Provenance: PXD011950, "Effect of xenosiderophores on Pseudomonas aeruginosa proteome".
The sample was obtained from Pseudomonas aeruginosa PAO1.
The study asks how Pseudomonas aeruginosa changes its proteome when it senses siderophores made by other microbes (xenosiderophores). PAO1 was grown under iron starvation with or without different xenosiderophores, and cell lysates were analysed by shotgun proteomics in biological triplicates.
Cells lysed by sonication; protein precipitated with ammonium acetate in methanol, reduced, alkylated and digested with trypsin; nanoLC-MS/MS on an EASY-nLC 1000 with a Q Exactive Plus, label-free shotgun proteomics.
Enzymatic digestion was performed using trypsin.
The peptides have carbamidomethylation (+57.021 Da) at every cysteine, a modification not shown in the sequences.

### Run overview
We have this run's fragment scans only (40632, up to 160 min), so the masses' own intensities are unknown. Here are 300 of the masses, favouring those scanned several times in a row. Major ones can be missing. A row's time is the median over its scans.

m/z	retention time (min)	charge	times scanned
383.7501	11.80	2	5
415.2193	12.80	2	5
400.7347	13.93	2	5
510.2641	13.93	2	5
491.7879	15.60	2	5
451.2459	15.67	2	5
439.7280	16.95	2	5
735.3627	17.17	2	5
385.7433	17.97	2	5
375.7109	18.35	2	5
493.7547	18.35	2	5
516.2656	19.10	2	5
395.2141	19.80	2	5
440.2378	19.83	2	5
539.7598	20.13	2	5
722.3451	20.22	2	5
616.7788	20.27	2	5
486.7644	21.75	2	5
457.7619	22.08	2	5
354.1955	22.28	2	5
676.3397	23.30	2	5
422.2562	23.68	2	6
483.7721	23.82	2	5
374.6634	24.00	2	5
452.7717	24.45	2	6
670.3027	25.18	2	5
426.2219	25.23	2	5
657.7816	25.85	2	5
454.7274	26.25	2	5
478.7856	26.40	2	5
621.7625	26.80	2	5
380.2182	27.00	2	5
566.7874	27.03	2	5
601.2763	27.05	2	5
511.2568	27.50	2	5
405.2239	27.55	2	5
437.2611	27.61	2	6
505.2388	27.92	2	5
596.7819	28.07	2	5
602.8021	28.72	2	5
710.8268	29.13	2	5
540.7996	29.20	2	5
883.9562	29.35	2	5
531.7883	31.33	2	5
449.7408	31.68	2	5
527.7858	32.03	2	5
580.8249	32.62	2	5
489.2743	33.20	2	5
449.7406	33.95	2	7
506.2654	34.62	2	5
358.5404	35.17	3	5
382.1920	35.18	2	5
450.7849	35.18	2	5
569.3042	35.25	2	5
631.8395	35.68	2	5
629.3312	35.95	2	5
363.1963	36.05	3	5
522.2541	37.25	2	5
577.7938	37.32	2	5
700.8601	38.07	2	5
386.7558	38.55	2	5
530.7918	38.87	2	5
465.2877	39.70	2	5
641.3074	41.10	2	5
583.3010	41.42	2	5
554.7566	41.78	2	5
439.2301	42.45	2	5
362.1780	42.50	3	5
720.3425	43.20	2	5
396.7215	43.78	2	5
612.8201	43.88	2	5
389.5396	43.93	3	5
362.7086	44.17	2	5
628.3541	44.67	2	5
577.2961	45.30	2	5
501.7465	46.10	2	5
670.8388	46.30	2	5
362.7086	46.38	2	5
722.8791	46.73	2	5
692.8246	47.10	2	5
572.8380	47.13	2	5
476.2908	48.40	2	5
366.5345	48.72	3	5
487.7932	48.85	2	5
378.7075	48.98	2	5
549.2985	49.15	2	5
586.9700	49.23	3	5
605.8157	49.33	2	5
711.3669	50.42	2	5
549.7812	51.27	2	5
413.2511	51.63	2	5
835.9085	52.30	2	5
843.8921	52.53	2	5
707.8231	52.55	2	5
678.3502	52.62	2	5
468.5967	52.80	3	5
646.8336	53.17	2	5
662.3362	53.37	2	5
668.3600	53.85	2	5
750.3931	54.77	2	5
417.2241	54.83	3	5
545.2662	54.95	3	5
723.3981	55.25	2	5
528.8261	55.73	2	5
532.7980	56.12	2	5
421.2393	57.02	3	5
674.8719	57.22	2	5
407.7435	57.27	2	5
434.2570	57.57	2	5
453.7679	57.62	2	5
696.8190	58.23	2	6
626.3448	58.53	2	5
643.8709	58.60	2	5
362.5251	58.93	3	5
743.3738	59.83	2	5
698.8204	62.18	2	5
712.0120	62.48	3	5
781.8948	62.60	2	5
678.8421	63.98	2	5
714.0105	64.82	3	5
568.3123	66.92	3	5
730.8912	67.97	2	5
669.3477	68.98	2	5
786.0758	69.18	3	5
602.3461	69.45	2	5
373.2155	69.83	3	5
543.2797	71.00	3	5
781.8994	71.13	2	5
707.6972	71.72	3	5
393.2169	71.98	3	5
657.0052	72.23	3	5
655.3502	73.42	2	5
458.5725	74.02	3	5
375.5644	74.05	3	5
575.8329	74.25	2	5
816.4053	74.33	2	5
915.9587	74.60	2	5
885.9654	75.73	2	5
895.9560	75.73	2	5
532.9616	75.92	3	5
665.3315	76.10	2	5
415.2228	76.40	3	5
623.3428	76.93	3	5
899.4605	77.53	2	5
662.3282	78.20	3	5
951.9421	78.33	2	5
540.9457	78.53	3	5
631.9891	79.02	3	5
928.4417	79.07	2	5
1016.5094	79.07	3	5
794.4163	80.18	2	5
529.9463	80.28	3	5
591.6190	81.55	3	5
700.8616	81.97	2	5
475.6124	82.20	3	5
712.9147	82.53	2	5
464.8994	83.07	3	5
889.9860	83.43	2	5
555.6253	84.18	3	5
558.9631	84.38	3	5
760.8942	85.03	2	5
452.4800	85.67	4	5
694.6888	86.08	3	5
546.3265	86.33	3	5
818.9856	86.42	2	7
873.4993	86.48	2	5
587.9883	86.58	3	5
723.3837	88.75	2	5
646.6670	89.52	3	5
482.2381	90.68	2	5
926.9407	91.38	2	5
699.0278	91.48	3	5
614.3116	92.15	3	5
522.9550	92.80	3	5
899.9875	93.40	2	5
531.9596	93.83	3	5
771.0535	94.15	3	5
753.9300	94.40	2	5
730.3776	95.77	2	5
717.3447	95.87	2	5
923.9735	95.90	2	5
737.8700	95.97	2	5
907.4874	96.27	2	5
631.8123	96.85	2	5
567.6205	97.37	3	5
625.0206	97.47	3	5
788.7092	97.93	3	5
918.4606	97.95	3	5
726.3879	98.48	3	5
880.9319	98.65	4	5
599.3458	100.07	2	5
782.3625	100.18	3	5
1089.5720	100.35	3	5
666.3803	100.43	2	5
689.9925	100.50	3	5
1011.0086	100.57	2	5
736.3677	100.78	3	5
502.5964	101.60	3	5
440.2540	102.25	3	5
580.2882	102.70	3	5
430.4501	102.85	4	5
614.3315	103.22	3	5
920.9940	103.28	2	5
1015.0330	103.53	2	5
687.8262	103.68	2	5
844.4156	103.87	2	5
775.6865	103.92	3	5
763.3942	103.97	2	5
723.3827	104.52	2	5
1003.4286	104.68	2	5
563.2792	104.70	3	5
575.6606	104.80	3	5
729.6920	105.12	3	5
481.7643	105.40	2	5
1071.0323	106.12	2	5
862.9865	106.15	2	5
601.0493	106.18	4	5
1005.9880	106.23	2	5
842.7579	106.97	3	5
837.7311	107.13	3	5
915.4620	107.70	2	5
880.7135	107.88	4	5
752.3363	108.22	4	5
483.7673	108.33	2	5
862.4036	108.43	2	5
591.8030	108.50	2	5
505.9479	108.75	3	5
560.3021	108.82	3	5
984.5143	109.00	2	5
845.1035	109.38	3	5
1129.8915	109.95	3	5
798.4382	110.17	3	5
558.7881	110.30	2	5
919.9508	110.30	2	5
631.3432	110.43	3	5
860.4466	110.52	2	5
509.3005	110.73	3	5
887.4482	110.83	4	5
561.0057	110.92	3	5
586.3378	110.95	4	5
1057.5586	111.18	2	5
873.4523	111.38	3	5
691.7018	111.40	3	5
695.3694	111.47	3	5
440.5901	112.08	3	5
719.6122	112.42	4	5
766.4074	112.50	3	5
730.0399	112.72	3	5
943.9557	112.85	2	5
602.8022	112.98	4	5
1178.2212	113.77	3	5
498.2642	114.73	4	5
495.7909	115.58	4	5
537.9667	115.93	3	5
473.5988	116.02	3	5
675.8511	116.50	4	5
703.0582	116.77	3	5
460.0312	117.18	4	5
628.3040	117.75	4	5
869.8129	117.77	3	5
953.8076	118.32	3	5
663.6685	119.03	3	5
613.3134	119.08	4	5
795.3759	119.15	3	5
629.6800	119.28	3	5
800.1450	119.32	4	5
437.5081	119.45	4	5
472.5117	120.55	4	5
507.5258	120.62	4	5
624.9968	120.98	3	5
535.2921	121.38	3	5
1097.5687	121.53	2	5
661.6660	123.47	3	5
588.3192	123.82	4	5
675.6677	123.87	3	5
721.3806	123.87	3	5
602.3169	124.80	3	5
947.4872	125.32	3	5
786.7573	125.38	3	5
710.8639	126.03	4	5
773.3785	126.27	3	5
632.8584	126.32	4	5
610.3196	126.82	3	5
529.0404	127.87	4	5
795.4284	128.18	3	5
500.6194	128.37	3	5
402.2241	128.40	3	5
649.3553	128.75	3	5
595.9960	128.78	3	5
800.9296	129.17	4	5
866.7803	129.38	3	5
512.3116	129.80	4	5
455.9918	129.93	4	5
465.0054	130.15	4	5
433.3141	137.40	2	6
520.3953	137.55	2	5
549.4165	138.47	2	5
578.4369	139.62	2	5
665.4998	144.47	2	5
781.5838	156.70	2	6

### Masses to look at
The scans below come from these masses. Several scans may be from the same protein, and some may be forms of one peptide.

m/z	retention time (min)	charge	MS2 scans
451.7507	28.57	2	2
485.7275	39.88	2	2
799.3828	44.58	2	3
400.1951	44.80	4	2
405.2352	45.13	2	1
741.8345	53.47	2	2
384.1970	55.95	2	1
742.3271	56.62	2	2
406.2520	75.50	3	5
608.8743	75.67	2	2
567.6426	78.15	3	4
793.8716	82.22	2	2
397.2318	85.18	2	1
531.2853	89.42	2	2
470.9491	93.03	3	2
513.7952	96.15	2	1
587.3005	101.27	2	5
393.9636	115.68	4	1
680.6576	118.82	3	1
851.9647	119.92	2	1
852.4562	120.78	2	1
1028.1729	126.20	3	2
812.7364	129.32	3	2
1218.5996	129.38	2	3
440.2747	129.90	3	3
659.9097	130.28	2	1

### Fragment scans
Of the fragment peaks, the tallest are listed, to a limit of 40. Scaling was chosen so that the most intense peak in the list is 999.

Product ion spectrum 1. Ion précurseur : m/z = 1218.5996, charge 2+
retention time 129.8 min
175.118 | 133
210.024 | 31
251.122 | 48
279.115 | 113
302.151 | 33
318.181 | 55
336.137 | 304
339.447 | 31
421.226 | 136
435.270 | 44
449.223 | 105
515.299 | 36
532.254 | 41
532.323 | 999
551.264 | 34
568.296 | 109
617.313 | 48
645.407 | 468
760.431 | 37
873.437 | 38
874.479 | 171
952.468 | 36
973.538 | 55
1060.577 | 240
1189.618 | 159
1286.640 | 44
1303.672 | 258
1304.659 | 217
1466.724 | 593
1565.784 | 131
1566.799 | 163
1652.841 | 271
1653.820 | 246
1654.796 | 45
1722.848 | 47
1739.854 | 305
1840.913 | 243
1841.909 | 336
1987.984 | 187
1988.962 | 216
Peak identities: 175.12 (y1), 435.27 (y3), 532.32 (y4), 645.41 (y5), 760.43 (y6), 874.48 (y7), 973.54 (y8), 1060.58 (y9), 1189.62 (y10), 1303.67 (y11), 1466.72 (y12), 1565.78 (y13), 1652.84 (y14), 1739.85 (y15), 1840.91 (y16), 1987.98 (y17), 279.12 (b2), 336.14 (b3), 449.22 (b4), 515.30 (y4-NH3), 1286.64 (y11-NH3), 1722.85 (y15-NH3), 952.47 (b9-H2O), 251.12 (a2), 421.23 (a4), 302.15 (internal-MGL), 318.18 (internal-GLF), 1566.80 (y13 M+1), 1841.91 (y16 M+1)
Suggested sequence: FMGLFTSSVYNESVNDIPFIR (99%)

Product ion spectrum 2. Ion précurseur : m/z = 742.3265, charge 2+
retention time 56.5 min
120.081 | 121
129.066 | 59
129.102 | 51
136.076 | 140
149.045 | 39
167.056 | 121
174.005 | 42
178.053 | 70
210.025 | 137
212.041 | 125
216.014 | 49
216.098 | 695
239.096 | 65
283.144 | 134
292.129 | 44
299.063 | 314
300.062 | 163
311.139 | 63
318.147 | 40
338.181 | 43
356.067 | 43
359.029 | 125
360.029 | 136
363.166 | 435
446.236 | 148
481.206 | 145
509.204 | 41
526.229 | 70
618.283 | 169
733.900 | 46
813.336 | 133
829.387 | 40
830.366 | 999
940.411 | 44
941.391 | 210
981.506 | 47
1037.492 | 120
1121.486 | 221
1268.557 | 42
Peak identities: 446.24 (y4), 618.28 (y6), 830.37 (y8), 1121.49 (y10), 1268.56 (y11), 216.10 (b2), 363.17 (b3), 526.23 (b4), 129.10 (y1-H2O), 813.34 (y8-NH3), 940.41 (y9-H2O), 941.39 (y9-NH3), 509.20 (b4-NH3), 283.14 (internal-FY-CO), 292.13 (internal-YQ), 311.14 (internal-FY), 120.08 (imm. F), 136.08 (imm. Y)
Suggested sequence: TNFYQPDGN[+0.9840]GQNK (98%)

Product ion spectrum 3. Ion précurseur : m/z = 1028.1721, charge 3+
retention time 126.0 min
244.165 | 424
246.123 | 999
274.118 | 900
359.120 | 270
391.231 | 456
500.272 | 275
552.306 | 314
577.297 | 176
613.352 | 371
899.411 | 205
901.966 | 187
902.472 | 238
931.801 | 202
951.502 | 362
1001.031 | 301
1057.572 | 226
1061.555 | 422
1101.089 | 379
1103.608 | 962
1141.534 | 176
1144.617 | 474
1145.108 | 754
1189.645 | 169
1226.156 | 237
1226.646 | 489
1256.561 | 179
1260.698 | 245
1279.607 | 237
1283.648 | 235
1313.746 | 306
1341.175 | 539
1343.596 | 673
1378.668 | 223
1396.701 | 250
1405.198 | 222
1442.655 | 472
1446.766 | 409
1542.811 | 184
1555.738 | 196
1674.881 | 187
Peak identities: 244.17 (y2), 391.23 (y3), 577.30 (y5), 1061.56 (y10), 1189.65 (y11), 1260.70 (y12), 1446.77 (y14), 901.97 (y17++), 951.50 (y18++), 1001.03 (y19++), 1057.57 (y20++), 1101.09 (y21++), 1144.62 (y22++), 1226.16 (y23++), 1283.65 (y24++), 1341.18 (y25++), 1405.20 (y26++), 274.12 (b2), 1542.81 (y15-NH3), 1396.70 (y26-NH3++), 246.12 (a2), 359.12 (internal-QDD), 902.47 (y17++ M+1)
Suggested sequence: SWQDDYSSLVVENLGEAKGTNVLADFPK (99%)

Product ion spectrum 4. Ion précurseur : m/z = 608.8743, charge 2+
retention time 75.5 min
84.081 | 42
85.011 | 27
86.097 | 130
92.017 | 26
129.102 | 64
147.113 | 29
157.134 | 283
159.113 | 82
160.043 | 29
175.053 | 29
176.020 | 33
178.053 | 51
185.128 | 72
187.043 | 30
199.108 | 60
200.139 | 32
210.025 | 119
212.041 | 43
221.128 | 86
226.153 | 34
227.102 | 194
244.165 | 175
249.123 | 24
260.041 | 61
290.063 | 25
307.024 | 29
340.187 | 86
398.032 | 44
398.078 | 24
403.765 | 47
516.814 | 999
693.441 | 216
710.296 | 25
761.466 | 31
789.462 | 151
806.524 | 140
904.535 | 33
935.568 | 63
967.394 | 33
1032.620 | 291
Peak identities: 147.11 (y1), 244.17 (y2), 693.44 (y6), 806.52 (y7), 403.77 (y7++), 935.57 (y8), 1032.62 (y9), 516.81 (y9++), 185.13 (b2), 129.10 (y1-H2O), 226.15 (y2-H2O), 157.13 (a2), 199.11 (internal-PE-CO), 227.10 (internal-PE), 340.19 (internal-IPE), 84.08 (imm. K-NH3), 86.10 (imm. L/I)
Suggested sequence: AIPELPRPVPK (99%)

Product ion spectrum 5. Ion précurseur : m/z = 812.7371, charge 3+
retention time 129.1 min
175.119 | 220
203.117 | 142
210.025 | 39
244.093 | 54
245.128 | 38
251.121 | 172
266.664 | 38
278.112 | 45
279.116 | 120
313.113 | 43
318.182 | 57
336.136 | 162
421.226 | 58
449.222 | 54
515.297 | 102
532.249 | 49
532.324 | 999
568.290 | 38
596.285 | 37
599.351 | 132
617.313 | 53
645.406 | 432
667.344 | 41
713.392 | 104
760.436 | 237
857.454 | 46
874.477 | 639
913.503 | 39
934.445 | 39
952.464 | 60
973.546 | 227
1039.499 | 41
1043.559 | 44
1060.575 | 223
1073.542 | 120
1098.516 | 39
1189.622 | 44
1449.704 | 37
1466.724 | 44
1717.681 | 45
The same neutral mass as scan 1, at another charge. Recurring here: that scan's y4, y5, y6, y7, y8, y9, y10 and y12.
Peak identities: 175.12 (y1), 532.32 (y4), 266.66 (y4++), 645.41 (y5), 760.44 (y6), 874.48 (y7), 973.55 (y8), 1060.58 (y9), 1189.62 (y10), 1466.72 (y12), 279.12 (b2), 336.14 (b3), 449.22 (b4), 596.29 (b5), 515.30 (y4-NH3), 857.45 (y7-NH3), 1043.56 (y9-NH3), 1449.70 (y12-NH3), 952.46 (b9-H2O), 251.12 (a2), 421.23 (a4), 568.29 (a5), 244.09 (internal-NE), 245.13 (internal-PF), 278.11 (internal-YN), 318.18 (internal-GLF)
Suggested sequence: FMGLFTSSVYNESVNDIPFIR (99%)

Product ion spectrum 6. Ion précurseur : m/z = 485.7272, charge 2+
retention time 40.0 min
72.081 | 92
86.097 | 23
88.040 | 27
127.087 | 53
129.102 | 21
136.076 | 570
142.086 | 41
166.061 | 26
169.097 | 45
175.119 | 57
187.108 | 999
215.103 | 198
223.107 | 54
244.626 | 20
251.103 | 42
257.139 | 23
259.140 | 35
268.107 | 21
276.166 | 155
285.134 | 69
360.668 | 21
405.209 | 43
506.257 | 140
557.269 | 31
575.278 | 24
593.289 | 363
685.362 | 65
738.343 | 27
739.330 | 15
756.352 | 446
Peak identities: 175.12 (y1), 276.17 (y2), 405.21 (y3), 506.26 (y4), 593.29 (y5), 756.35 (y6), 215.10 (b2), 259.14 (y2-NH3), 244.63 (y4-H2O++), 575.28 (y5-H2O), 738.34 (y6-H2O), 739.33 (y6-NH3), 88.04 (a1), 187.11 (a2), 223.11 (internal-YS-CO), 251.10 (internal-YS), 72.08 (imm. V), 136.08 (imm. Y)
Suggested sequence: DVYSTETR (99%)

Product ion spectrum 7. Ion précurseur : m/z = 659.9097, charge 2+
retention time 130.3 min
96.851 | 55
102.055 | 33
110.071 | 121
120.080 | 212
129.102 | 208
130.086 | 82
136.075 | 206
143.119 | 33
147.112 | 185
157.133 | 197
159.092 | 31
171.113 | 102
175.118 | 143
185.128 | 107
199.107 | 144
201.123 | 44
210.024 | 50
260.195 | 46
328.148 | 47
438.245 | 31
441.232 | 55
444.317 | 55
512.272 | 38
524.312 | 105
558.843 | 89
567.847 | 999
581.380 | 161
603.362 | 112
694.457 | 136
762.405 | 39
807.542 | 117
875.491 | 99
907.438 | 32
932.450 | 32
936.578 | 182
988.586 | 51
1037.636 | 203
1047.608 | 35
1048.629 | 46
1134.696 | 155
Peak identities: 147.11 (y1), 260.20 (y2), 444.32 (y4), 581.38 (y5), 694.46 (y6), 807.54 (y7), 936.58 (y8), 1037.64 (y9), 1134.70 (y10), 567.85 (y10++), 603.36 (y11++), 185.13 (b2), 512.27 (b5), 875.49 (b8), 438.25 (b8++), 129.10 (y1-H2O), 130.09 (y1-NH3), 558.84 (y10-H2O++), 157.13 (a2), 171.11 (internal-PT-CO), 199.11 (internal-PT), 328.15 (internal-PTE), 441.23 (internal-PTEL), 102.06 (imm. E), 110.07 (imm. H)
Suggested sequence: LAPTELIHALLK (99%)

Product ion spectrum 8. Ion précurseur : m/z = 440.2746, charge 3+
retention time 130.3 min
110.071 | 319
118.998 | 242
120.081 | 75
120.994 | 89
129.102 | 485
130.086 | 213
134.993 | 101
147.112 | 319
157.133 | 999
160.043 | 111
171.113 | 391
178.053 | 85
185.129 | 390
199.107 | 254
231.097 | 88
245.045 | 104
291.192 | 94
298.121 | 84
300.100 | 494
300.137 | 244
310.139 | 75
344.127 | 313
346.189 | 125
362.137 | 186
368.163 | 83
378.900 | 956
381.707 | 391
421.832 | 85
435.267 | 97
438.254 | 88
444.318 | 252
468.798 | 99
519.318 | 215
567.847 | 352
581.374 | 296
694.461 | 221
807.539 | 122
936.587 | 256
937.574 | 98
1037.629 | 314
Same neutral mass as scan 7, at another charge and at about the same time. The peaks in common include scan 7's y1, y4, y5, y6, y7, y8, y9 and y10++.
Peak identities: 147.11 (y1), 444.32 (y4), 581.37 (y5), 291.19 (y5++), 694.46 (y6), 807.54 (y7), 936.59 (y8), 468.80 (y8++), 1037.63 (y9), 519.32 (y9++), 567.85 (y10++), 378.90 (y10+++), 185.13 (b2), 438.25 (b8++), 129.10 (y1-H2O), 130.09 (y1-NH3), 157.13 (a2), 171.11 (internal-PT-CO), 199.11 (internal-PT), 231.10 (internal-TE), 110.07 (imm. H)
Suggested sequence: LAPTELIHALLK (99%)

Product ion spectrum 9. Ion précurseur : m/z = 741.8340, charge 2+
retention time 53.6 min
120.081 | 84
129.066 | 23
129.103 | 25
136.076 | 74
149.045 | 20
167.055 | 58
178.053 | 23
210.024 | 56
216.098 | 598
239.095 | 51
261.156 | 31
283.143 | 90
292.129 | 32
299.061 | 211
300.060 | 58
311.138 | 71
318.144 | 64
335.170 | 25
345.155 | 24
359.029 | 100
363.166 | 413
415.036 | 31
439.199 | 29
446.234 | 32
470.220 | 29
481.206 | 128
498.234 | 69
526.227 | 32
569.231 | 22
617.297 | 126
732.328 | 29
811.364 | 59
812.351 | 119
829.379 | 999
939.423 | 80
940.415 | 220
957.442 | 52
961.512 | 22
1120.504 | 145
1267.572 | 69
Relative to scan 2, the neutral mass is about 0.99 Da lighter. Shared peaks include that scan's b2, b3, b4 and y4. Shifted by that mass: scan 2's y6 to 617.30, y8 to 829.38, y10 to 1120.50, y11 to 1267.57.
Peak identities: 261.16 (y2), 446.23 (y4), 617.30 (y6), 732.33 (y7), 829.38 (y8), 957.44 (y9), 1120.50 (y10), 1267.57 (y11), 216.10 (b2), 363.17 (b3), 526.23 (b4), 129.10 (y1-H2O), 811.36 (y8-H2O), 812.35 (y8-NH3), 939.42 (y9-H2O), 940.42 (y9-NH3), 470.22 (y9-H2O++), 345.16 (b3-H2O), 335.17 (a3), 498.23 (a4), 283.14 (internal-FY-CO), 292.13 (internal-YQ), 311.14 (internal-FY), 439.20 (internal-FYQ), 569.23 (internal-PDGNGQ), 120.08 (imm. F), 136.08 (imm. Y)
Suggested sequence: TNFYQPDGNGQNK (99%)

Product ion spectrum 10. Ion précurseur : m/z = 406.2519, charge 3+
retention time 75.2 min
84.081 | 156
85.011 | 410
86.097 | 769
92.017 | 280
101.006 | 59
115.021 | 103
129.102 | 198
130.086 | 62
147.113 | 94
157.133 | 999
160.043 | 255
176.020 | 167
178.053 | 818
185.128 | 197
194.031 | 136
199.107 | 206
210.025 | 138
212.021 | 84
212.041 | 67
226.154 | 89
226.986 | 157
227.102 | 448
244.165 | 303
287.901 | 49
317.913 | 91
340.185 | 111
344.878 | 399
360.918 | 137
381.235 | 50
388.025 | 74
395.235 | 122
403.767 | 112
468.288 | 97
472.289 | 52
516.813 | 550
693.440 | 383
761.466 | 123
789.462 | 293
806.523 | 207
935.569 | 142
Same neutral mass as scan 4, at another charge and at about the same time. The peaks in common include scan 4's b2, y1, y2, y6, y7, y7++, y8 and y9++.
Peak identities: 147.11 (y1), 244.17 (y2), 693.44 (y6), 806.52 (y7), 403.77 (y7++), 935.57 (y8), 468.29 (y8++), 516.81 (y9++), 344.88 (y9+++), 185.13 (b2), 129.10 (y1-H2O), 130.09 (y1-NH3), 226.15 (y2-H2O), 157.13 (a2), 199.11 (internal-PE-CO), 227.10 (internal-PE), 340.19 (internal-IPE), 84.08 (imm. K-NH3), 86.10 (imm. L/I)
Suggested sequence: AIPELPRPVPK (99%)

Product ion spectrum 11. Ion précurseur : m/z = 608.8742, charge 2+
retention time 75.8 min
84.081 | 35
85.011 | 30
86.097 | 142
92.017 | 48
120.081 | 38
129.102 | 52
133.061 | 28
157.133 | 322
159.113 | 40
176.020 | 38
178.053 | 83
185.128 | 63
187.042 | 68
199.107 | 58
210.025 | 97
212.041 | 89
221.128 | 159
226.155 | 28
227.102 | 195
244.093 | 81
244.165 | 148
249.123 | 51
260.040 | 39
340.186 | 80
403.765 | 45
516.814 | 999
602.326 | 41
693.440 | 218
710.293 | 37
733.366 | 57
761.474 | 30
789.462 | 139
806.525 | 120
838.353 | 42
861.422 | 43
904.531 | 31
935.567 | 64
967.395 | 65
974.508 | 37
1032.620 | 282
The same neutral mass as scan 10, in a different charge state. Shared peaks include that scan's b2, y2, y6, y7, y7++, y8 and y9++.
Peak identities: 244.17 (y2), 693.44 (y6), 806.53 (y7), 403.77 (y7++), 935.57 (y8), 1032.62 (y9), 516.81 (y9++), 185.13 (b2), 129.10 (y1-H2O), 226.16 (y2-H2O), 157.13 (a2), 199.11 (internal-PE-CO), 227.10 (internal-PE), 340.19 (internal-IPE), 84.08 (imm. K-NH3), 86.10 (imm. L/I)
Suggested sequence: AIPELPRPVPK (99%)

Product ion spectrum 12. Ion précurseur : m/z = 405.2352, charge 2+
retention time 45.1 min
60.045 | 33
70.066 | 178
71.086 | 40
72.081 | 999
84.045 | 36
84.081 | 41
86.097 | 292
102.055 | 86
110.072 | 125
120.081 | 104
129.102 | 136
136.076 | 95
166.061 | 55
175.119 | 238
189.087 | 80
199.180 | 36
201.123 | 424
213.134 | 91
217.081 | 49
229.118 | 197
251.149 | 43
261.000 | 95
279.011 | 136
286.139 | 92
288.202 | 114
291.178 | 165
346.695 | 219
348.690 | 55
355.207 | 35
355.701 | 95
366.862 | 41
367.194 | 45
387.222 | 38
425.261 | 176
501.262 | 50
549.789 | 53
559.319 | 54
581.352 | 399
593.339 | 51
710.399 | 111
Peak identities: 175.12 (y1), 288.20 (y2), 425.26 (y3), 581.35 (y5), 291.18 (y5++), 710.40 (y6), 355.70 (y6++), 229.12 (b2), 286.14 (b3), 346.70 (y6-H2O++), 367.19 (b4-H2O), 201.12 (a2), 251.15 (internal-HL), 72.08 (imm. V), 84.05 (imm. E-H2O), 86.10 (imm. L/I), 102.06 (imm. E), 110.07 (imm. H)
Suggested sequence: VEGVHLR (99%)

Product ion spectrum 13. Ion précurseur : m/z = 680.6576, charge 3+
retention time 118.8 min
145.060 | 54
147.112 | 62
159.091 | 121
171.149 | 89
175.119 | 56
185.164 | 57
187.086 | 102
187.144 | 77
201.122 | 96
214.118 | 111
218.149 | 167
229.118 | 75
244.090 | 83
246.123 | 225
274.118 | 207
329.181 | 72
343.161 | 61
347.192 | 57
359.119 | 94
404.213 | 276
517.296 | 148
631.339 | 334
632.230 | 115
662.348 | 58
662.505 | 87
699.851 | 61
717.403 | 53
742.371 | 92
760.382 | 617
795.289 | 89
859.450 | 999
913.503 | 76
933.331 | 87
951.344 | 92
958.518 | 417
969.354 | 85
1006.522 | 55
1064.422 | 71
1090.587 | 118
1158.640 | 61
Compared with scan 3, the neutral mass is about 1042.54 Da lighter. Recurring here: scan 3's b2. Moved by the same mass: that scan's y12 to 218.15 (y2 here), y14 to 404.21 (y4 here).
Peak identities: 147.11 (y1), 218.15 (y2), 347.19 (y3), 404.21 (y4), 517.30 (y5), 631.34 (y6), 760.38 (y7), 859.45 (y8), 958.52 (y9), 1158.64 (y11), 274.12 (b2), 632.23 (b5), 795.29 (b6), 969.35 (b8), 201.12 (y2-NH3), 329.18 (y3-H2O), 742.37 (y7-H2O), 951.34 (b8-H2O), 1064.42 (b9-H2O), 246.12 (a2), 229.12 (internal-VE), 244.09 (internal-QD), 343.16 (internal-VEN), 359.12 (internal-QDD), 159.09 (imm. W)
Suggested sequence: SWQDDYSSLVVENLGEAK (99%)

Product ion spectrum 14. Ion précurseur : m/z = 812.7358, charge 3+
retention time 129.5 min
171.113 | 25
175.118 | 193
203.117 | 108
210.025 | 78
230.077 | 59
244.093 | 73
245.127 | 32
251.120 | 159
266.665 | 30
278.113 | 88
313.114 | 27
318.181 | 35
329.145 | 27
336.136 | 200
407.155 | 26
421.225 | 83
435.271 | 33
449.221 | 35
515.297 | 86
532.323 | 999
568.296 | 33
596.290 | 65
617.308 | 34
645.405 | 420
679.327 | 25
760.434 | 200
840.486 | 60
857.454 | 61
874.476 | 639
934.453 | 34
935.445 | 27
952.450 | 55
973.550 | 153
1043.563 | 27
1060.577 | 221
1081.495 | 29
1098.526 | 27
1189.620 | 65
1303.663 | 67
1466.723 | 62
Same neutral mass as scan 1, in a different charge state and at about the same time. The peaks in common include scan 1's y5, y6, y7, y8, y9, y10, y11 and y12.
Peak identities: 175.12 (y1), 435.27 (y3), 532.32 (y4), 266.67 (y4++), 645.41 (y5), 760.43 (y6), 874.48 (y7), 973.55 (y8), 1060.58 (y9), 1189.62 (y10), 1303.66 (y11), 1466.72 (y12), 336.14 (b3), 449.22 (b4), 596.29 (b5), 515.30 (y4-NH3), 857.45 (y7-NH3), 679.33 (b6-H2O), 952.45 (b9-H2O), 251.12 (a2), 421.23 (a4), 568.30 (a5), 171.11 (internal-GL), 230.08 (internal-ND), 244.09 (internal-NE), 245.13 (internal-PF), 278.11 (internal-YN), 318.18 (internal-GLF), 329.15 (internal-VND), 407.16 (internal-YNE)
Suggested sequence: FMGLFTSSVYNESVNDIPFIR (99%)

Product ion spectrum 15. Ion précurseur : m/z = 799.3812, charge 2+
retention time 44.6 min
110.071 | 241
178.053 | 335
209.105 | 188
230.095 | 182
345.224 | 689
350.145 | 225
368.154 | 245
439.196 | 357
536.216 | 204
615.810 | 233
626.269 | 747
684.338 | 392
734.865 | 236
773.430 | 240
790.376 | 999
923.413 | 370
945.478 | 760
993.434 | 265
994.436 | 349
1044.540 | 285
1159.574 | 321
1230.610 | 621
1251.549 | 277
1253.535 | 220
Peak identities: 345.22 (y3), 773.43 (y7), 945.48 (y9), 1044.54 (y10), 1159.57 (y11), 1230.61 (y12), 615.81 (y12++), 684.34 (y13++), 734.87 (y14++), 368.15 (b3), 439.20 (b4), 1253.54 (b12), 350.15 (b3-H2O), 536.22 (b5-H2O), 790.38 (parent-H2O++), 209.11 (internal-HA), 110.07 (imm. H)
Suggested sequence: ETHADVGDKANDGLR (99%)

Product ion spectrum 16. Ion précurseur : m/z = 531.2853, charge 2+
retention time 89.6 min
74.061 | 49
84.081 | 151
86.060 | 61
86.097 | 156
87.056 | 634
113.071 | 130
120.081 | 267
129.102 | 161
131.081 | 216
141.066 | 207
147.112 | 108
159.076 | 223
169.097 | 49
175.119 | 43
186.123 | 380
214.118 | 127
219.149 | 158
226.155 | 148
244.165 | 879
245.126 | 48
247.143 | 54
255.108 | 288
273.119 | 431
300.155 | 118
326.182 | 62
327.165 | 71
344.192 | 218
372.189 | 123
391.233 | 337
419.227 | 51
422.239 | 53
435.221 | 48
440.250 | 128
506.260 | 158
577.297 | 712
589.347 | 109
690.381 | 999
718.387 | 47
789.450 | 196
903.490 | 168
Against scan 3, this peptide measures about 2020.94 Da lighter. Recurring here: that scan's y2, y3 and y5.
Peak identities: 147.11 (y1), 244.17 (y2), 391.23 (y3), 506.26 (y4), 577.30 (y5), 690.38 (y6), 789.45 (y7), 903.49 (y8), 159.08 (b2), 273.12 (b3), 372.19 (b4), 129.10 (y1-H2O), 226.16 (y2-H2O), 141.07 (b2-H2O), 255.11 (b3-H2O), 131.08 (a2), 245.13 (a3), 344.19 (a4), 186.12 (internal-NV-CO), 214.12 (internal-NV), 300.16 (internal-LAD), 74.06 (imm. T), 84.08 (imm. K-NH3), 86.10 (imm. L/I), 87.06 (imm. N), 120.08 (imm. F)
Suggested sequence: GTNVLADFPK (99%)

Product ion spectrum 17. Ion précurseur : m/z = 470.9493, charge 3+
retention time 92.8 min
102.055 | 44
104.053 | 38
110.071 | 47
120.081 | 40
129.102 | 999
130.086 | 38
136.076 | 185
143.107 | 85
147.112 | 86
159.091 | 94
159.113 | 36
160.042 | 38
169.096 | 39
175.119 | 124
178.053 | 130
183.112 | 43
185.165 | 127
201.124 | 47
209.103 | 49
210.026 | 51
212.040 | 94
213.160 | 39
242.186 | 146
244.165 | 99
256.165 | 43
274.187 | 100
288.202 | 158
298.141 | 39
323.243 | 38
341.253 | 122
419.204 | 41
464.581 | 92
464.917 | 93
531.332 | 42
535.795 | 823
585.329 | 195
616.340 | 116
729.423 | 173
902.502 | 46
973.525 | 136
Peak identities: 175.12 (y1), 274.19 (y2), 902.50 (y7), 973.53 (y8), 535.80 (y9++), 585.33 (y10++), 242.19 (b2), 341.25 (b3), 323.24 (b3-H2O), 298.14 (internal-PAE), 102.06 (imm. E)
Suggested sequence: LKVPAEELKEVR (99%)

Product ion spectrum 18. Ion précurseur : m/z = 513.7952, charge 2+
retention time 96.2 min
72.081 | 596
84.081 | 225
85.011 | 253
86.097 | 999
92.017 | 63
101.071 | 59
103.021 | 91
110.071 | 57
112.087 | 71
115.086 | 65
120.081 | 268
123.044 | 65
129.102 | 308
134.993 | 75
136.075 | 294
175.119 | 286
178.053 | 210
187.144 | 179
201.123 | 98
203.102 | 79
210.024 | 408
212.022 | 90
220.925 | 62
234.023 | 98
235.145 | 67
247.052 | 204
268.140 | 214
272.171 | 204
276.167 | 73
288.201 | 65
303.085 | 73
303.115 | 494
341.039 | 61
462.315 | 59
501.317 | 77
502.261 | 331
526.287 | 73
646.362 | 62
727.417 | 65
Peak identities: 175.12 (y1), 272.17 (y2), 646.36 (y5), 268.14 (b2), 86.10 (imm. L/I), 101.07 (imm. Q), 112.09 (imm. R-NH3), 120.08 (imm. F)
Suggested sequence: [-17.0265]-QRLFNLPR (45%)

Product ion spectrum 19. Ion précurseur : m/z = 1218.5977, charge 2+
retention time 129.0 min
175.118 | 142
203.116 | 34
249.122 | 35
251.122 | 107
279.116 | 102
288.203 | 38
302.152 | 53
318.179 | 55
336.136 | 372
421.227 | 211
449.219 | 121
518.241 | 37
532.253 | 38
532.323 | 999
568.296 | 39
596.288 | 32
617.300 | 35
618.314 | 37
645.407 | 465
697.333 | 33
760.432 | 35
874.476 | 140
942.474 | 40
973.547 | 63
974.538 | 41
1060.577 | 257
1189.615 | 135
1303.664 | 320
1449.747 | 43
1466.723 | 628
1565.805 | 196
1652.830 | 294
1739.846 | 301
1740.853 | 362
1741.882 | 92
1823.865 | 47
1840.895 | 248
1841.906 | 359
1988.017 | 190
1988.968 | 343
Same precursor as scan 1. The peaks in common include that scan's y9, y10, y11, y12, y13, y14, y15 and y16.
Peak identities: 175.12 (y1), 288.20 (y2), 532.32 (y4), 645.41 (y5), 760.43 (y6), 874.48 (y7), 973.55 (y8), 1060.58 (y9), 1189.62 (y10), 1303.66 (y11), 1466.72 (y12), 1565.81 (y13), 1652.83 (y14), 1739.85 (y15), 1840.90 (y16), 279.12 (b2), 336.14 (b3), 449.22 (b4), 596.29 (b5), 697.33 (b6), 1823.87 (y16-NH3), 251.12 (a2), 421.23 (a4), 568.30 (a5), 249.12 (internal-FT), 302.15 (internal-MGL), 318.18 (internal-GLF), 1740.85 (y15 M+1), 1841.91 (y16 M+1)
Suggested sequence: FMGLFTSSVYNESVNDIPFIR (99%)

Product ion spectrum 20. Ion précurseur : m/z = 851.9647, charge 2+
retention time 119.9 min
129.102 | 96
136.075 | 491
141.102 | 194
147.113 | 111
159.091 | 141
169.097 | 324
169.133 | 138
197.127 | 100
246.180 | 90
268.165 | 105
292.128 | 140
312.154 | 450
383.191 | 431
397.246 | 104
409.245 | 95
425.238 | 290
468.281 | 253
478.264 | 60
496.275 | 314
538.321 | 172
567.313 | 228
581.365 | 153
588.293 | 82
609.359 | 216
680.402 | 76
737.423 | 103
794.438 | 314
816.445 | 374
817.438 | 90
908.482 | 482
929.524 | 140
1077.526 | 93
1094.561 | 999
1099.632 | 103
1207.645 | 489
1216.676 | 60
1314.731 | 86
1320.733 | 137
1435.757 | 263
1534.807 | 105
Peak identities: 147.11 (y1), 246.18 (y2), 409.25 (y3), 567.31 (y5), 680.40 (y6), 737.42 (y7), 794.44 (y8), 908.48 (y9), 1094.56 (y10), 1207.65 (y11), 1320.73 (y12), 1435.76 (y13), 816.45 (y15++), 169.10 (b2), 268.17 (b3), 383.19 (b4), 496.28 (b5), 609.36 (b6), 129.10 (y1-H2O), 1077.53 (y10-NH3), 478.26 (b5-H2O), 141.10 (a2), 468.28 (a5), 581.37 (a6), 169.13 (internal-PV-CO), 197.13 (internal-PV), 312.15 (internal-PVD), 425.24 (internal-PVDL), 538.32 (internal-PVDLL), 136.08 (imm. Y), 159.09 (imm. W)
Suggested sequence: APVDLLWNGGIGTYVK (99%)
Apparently also in the isolation window: GAYQTFQGSLWSQGILPIDSEKK (3+, m/z 851.77): 292.13 (b3), 929.52 (y8), 1099.63 (y10), 1314.73 (y12)

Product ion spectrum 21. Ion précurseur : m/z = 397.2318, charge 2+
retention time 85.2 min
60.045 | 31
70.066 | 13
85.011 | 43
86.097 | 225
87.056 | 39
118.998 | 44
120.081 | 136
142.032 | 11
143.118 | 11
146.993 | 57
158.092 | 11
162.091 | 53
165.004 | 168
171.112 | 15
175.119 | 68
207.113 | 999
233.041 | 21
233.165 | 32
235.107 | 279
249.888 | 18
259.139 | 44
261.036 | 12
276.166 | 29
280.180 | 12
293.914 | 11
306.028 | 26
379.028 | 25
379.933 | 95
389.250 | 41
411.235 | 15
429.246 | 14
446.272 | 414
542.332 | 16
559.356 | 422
Peak identities: 175.12 (y1), 276.17 (y2), 389.25 (y3), 446.27 (y4), 559.36 (y5), 280.18 (y5++), 235.11 (b2), 158.09 (y1-NH3), 259.14 (y2-NH3), 429.25 (y4-NH3), 542.33 (y5-NH3), 60.05 (a1), 207.11 (a2), 143.12 (internal-LG-CO), 171.11 (internal-LG), 86.10 (imm. L/I), 120.08 (imm. F)
Suggested sequence: SFLGLTR (90%)

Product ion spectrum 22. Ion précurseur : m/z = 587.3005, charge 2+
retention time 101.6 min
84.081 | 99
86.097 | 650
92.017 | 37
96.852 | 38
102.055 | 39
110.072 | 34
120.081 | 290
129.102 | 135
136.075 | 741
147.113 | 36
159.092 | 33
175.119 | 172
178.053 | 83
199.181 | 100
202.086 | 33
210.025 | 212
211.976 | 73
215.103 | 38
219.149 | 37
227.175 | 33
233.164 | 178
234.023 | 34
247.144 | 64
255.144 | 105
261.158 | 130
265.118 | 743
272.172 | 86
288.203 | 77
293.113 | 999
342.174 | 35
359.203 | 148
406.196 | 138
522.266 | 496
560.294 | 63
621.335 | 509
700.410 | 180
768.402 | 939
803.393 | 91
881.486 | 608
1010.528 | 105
Peak identities: 175.12 (y1), 272.17 (y2), 359.20 (y3), 522.27 (y4), 621.34 (y5), 768.40 (y6), 881.49 (y7), 1010.53 (y8), 293.11 (b2), 406.20 (b3), 255.14 (y2-NH3), 342.17 (y3-NH3), 265.12 (a2), 219.15 (internal-FV-CO), 233.16 (internal-IF-CO), 247.14 (internal-FV), 261.16 (internal-IF), 86.10 (imm. L/I), 102.06 (imm. E), 120.08 (imm. F), 136.08 (imm. Y)
Suggested sequence: YEIFVYSPR (99%)

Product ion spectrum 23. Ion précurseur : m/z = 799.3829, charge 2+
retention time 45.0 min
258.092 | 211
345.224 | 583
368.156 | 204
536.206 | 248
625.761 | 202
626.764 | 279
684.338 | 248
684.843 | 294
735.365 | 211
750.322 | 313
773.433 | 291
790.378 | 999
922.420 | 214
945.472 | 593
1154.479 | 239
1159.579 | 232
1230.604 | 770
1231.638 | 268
The same precursor as scan 15 and at about the same time. Shared peaks include scan 15's b3, y3, y7, y9, y11, y12 and y13++.
Peak identities: 345.22 (y3), 773.43 (y7), 945.47 (y9), 1159.58 (y11), 1230.60 (y12), 684.34 (y13++), 368.16 (b3), 536.21 (b5-H2O), 790.38 (parent-H2O++), 684.84 (y13++ M+1)
Suggested sequence: ETHADVGDKANDGLR (90%)

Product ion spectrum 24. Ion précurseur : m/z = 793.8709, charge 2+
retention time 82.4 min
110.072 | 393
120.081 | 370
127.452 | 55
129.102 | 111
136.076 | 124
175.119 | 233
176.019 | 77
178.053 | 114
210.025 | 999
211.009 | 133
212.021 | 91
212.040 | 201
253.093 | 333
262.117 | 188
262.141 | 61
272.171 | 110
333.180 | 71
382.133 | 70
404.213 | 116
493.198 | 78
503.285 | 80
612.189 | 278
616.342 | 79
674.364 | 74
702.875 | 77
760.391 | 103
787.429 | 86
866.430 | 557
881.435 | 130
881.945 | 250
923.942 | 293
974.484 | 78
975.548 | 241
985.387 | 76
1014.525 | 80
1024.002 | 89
Peak identities: 262.14 (y2), 333.18 (y3), 404.21 (y4), 503.29 (y5), 975.55 (y9), 253.09 (b2), 382.13 (b3), 612.19 (b5), 985.39 (b8), 493.20 (b8++), 129.10 (y1-H2O), 110.07 (imm. H), 136.08 (imm. Y)
Suggested sequence: HDEDDPYLVVAADK (99%)

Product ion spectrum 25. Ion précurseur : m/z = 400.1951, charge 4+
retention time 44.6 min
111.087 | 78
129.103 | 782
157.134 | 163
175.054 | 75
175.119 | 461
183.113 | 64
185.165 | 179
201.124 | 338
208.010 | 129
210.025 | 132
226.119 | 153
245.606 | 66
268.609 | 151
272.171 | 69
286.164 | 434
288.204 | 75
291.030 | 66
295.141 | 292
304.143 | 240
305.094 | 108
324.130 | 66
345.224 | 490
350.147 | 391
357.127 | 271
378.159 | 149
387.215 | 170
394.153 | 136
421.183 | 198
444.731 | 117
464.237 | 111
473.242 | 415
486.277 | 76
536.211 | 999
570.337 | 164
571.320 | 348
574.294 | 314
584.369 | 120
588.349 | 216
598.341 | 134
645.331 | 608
Peak identities: 175.12 (y1), 288.20 (y2), 345.22 (y3), 574.29 (y5), 645.33 (y6), 387.22 (y7++), 444.73 (y8++), 473.24 (y9++), 464.24 (y9-H2O++), 350.15 (b3-H2O), 421.18 (b4-H2O), 536.21 (b5-H2O), 268.61 (b5-H2O++), 324.13 (internal-HAD)
Suggested sequence: ETHADVGDKANDGLR (99%)

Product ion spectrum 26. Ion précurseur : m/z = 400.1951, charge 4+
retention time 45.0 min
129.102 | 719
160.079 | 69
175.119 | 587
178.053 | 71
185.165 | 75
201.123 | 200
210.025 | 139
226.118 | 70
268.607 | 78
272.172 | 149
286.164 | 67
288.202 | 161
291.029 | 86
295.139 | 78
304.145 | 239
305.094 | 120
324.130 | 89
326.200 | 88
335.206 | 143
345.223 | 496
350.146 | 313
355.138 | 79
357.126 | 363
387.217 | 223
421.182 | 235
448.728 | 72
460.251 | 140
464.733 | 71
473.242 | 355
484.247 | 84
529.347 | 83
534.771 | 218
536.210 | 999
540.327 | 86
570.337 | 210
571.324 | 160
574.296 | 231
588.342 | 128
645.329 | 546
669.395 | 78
Same precursor as scan 25 and at about the same time. The peaks in common include scan 25's y1, y2, y3, y5, y6, y7++ and y9++.
Peak identities: 175.12 (y1), 288.20 (y2), 345.22 (y3), 460.25 (y4), 574.30 (y5), 645.33 (y6), 387.22 (y7++), 473.24 (y9++), 350.15 (b3-H2O), 421.18 (b4-H2O), 536.21 (b5-H2O), 268.61 (b5-H2O++), 324.13 (internal-HAD)
Suggested sequence: ETHADVGDKANDGLR (99%)

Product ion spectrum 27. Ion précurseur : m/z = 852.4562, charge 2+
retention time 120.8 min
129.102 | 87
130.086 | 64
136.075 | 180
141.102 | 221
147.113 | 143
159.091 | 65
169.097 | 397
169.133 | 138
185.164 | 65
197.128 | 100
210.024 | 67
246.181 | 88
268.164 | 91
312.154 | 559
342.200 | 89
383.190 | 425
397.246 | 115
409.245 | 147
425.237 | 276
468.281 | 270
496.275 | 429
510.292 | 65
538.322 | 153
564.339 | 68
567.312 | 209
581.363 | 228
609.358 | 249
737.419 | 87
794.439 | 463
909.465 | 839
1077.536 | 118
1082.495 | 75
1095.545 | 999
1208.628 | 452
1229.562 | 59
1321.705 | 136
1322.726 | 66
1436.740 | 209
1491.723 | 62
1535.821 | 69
Relative to scan 20, this peptide measures about 0.98 Da heavier. The peaks in common include that scan's b5, b6, y1, y2, y3, y5, y7 and y8. Moved by the same mass: scan 20's y9 to 909.47, y10 to 1095.55, y11 to 1208.63, y12 to 1321.71, y13 to 1436.74.
Peak identities: 147.11 (y1), 246.18 (y2), 409.25 (y3), 510.29 (y4), 567.31 (y5), 737.42 (y7), 794.44 (y8), 909.47 (y9), 1095.55 (y10), 1208.63 (y11), 1321.71 (y12), 1436.74 (y13), 169.10 (b2), 268.16 (b3), 383.19 (b4), 496.28 (b5), 609.36 (b6), 129.10 (y1-H2O), 130.09 (y1-NH3), 1077.54 (y10-H2O), 141.10 (a2), 468.28 (a5), 581.36 (a6), 169.13 (internal-PV-CO), 197.13 (internal-PV), 312.15 (internal-PVD), 342.20 (internal-DLL), 425.24 (internal-PVDL), 538.32 (internal-PVDLL), 136.08 (imm. Y), 159.09 (imm. W)
Suggested sequence: APVDLLWN[+0.9840]GGIGTYVK (99%)

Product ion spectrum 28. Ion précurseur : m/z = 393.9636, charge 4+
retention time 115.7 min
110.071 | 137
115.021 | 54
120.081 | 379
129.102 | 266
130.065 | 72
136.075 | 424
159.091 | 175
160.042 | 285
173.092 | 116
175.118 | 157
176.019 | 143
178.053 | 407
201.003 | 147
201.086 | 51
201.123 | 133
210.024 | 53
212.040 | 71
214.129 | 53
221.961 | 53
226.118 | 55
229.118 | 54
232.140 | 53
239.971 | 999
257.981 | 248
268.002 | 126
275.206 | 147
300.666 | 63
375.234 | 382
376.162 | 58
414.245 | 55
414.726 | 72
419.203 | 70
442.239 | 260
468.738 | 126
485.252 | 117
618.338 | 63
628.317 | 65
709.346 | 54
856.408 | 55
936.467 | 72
Peak identities: 175.12 (y1), 375.23 (y3), 936.47 (b8), 468.74 (b8++), 110.07 (imm. H), 136.08 (imm. Y)
Suggested sequence: VHRPAYPDYVSIR (90%)

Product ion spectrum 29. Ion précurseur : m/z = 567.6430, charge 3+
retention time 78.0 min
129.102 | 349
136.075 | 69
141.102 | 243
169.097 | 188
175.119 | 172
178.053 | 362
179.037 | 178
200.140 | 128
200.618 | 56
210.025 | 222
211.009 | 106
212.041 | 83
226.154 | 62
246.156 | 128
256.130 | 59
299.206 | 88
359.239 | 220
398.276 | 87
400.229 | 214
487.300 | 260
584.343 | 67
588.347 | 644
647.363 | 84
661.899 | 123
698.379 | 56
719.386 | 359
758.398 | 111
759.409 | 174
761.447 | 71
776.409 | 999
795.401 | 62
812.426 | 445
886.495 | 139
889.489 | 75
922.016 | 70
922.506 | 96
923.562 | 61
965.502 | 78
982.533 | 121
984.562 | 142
Peak identities: 175.12 (y1), 246.16 (y2), 359.24 (y3), 487.30 (y4), 588.35 (y5), 719.39 (y6), 776.41 (y7), 889.49 (y8), 200.14 (b2), 299.21 (b3), 398.28 (b4), 584.34 (b6), 698.38 (b8), 812.43 (b9), 982.53 (b11), 758.40 (y7-H2O), 141.10 (b3-H2O++), 795.40 (b9-NH3), 965.50 (b11-NH3)
Suggested sequence: AKVVGEGGNLGMTQLAR (99%)

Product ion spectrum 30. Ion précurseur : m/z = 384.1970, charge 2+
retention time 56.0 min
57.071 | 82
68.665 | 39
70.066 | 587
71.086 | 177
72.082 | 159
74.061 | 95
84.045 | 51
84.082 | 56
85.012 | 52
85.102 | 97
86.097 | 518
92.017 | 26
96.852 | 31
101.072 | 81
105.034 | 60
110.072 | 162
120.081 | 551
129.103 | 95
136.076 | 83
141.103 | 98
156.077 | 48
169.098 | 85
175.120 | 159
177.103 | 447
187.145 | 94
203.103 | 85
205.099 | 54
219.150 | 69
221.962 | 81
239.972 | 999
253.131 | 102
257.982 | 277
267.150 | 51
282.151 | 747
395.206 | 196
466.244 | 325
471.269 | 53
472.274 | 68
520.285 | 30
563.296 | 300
Peak identities: 175.12 (y1), 395.21 (y3), 466.24 (y4), 563.30 (y5), 282.15 (y5++), 205.10 (b2), 177.10 (a2), 141.10 (internal-PA-CO), 169.10 (internal-PA), 70.07 (imm. P), 120.08 (imm. F), 136.08 (imm. Y)
Suggested sequence: GFPAGYR (95%)

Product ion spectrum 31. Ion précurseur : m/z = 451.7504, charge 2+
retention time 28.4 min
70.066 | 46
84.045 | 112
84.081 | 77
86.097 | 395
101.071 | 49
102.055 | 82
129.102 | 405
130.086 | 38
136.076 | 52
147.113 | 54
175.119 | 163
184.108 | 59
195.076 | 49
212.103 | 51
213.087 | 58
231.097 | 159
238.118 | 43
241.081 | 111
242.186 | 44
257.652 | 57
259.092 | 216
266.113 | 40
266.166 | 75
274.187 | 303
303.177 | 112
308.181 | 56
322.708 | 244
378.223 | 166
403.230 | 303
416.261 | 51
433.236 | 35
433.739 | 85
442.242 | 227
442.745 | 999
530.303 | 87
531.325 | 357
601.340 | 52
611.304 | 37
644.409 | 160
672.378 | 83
Peak identities: 175.12 (y1), 274.19 (y2), 403.23 (y3), 531.33 (y4), 266.17 (y4++), 644.41 (y5), 322.71 (y5++), 259.09 (b2), 257.65 (y4-NH3++), 378.22 (y6-H2O++), 241.08 (b2-H2O), 611.30 (b5-H2O), 102.06 (a1), 231.10 (a2), 442.75 (parent-H2O++), 242.19 (internal-IK), 84.05 (imm. E-H2O), 84.08 (imm. K-NH3), 86.10 (imm. L/I)
Suggested sequence: EEIKEVR (50%) / EELKEVR (50%)
Mass alone cannot separate the I and L versions.
Apparently also in the isolation window: QTAANIGAR (2+, m/z 451.25): 303.18 (y3), 416.26 (y4), 530.30 (y5), 601.34 (y6), 672.38 (y7)

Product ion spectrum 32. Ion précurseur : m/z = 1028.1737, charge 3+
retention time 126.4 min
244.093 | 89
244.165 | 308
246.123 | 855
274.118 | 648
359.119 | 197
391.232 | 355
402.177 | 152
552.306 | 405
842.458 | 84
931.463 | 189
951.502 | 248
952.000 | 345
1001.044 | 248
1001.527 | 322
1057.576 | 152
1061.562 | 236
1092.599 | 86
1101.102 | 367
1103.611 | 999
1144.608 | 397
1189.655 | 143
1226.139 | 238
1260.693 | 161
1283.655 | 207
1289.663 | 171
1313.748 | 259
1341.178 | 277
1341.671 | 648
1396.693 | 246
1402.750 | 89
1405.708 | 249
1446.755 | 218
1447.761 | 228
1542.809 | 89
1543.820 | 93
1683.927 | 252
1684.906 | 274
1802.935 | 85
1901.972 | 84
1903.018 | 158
Same precursor as scan 3 and at about the same time. Recurring here: scan 3's y18++, y19++, y20++, y21++, y22++, y23++, y24++ and y25++.
Peak identities: 244.17 (y2), 391.23 (y3), 1061.56 (y10), 1189.66 (y11), 1260.69 (y12), 1446.76 (y14), 1802.94 (y17), 951.50 (y18++), 1001.04 (y19++), 1057.58 (y20++), 1101.10 (y21++), 1144.61 (y22++), 1226.14 (y23++), 1283.66 (y24++), 1341.18 (y25++), 274.12 (b2), 402.18 (b3), 1542.81 (y15-NH3), 1396.69 (y26-NH3++), 246.12 (a2), 244.09 (internal-QD), 359.12 (internal-QDD), 952.00 (y18++ M+1), 1341.67 (y25++ M+1), 1447.76 (y14 M+1), 1543.82 (y15-NH3 M+1)
Suggested sequence: SWQDDYSSLVVENLGEAKGTNVLADFPK (99%)

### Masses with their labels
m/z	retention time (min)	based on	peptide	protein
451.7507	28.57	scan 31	EEIKEVR (I or L uncertain)	gdhB (or a close relative)
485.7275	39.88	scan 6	DVYSTETR	gdhB
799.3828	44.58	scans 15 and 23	ETHADVGDKANDGLR	gdhB
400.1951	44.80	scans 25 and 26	ETHADVGDKANDGLR	gdhB
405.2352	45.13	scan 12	VEGVHLR	gdhB
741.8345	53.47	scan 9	TNFYQPDGNGQNK	gdhB
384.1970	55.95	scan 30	GFPAGYR	gdhB
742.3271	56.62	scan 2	TNFYQPDGN[+0.9840]GQNK	gdhB
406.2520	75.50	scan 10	AIPELPRPVPK	gdhB
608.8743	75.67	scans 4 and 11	AIPELPRPVPK	gdhB
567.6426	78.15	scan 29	AKVVGEGGNLGMTQLAR	gdhB
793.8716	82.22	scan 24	HDEDDPYLVVAADK	gdhB
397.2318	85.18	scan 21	SFLGLTR	gdhB
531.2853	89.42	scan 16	GTNVLADFPK	gdhB
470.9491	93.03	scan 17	LKVPAEELKEVR	gdhB
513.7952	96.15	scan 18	[-17.0265]-QRLFNLPR (only a guess)	gdhB, if the peptide is right
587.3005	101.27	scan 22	YEIFVYSPR	gdhB
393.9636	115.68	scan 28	VHRPAYPDYVSIR	gdhB
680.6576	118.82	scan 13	SWQDDYSSLVVENLGEAK	gdhB
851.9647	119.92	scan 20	APVDLLWNGGIGTYVK	gdhB
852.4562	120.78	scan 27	APVDLLWN[+0.9840]GGIGTYVK	gdhB
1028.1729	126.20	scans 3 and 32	SWQDDYSSLVVENLGEAKGTNVLADFPK	gdhB
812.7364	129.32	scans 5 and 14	FMGLFTSSVYNESVNDIPFIR	gdhB
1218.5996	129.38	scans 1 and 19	FMGLFTSSVYNESVNDIPFIR	gdhB
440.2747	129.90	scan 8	LAPTELIHALLK	gdhB
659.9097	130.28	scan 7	LAPTELIHALLK	gdhB

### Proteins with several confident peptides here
- Scans 1, 2, 3, 4, 5, 6, 7, 8, 9, 10, 11, 12, 13, 14, 15, 16, 17, 19, 20, 21, 22, 23, 24, 25, 26, 27, 28, 29, 30, 31 and 32: 19 peptides of NAD-specific glutamate dehydrogenase (gdhB, Q9HZE0). These scans cover residues 211-222, 258-264, 302-314, 328-348, 428-435, 494-528, 760-772, 783-809, 904-917, 1080-1107, 1111-1125 and 1133-1149 of its 1620 residues. 1 of the peptides could also come from a close relative. Scan 18 may belong here too.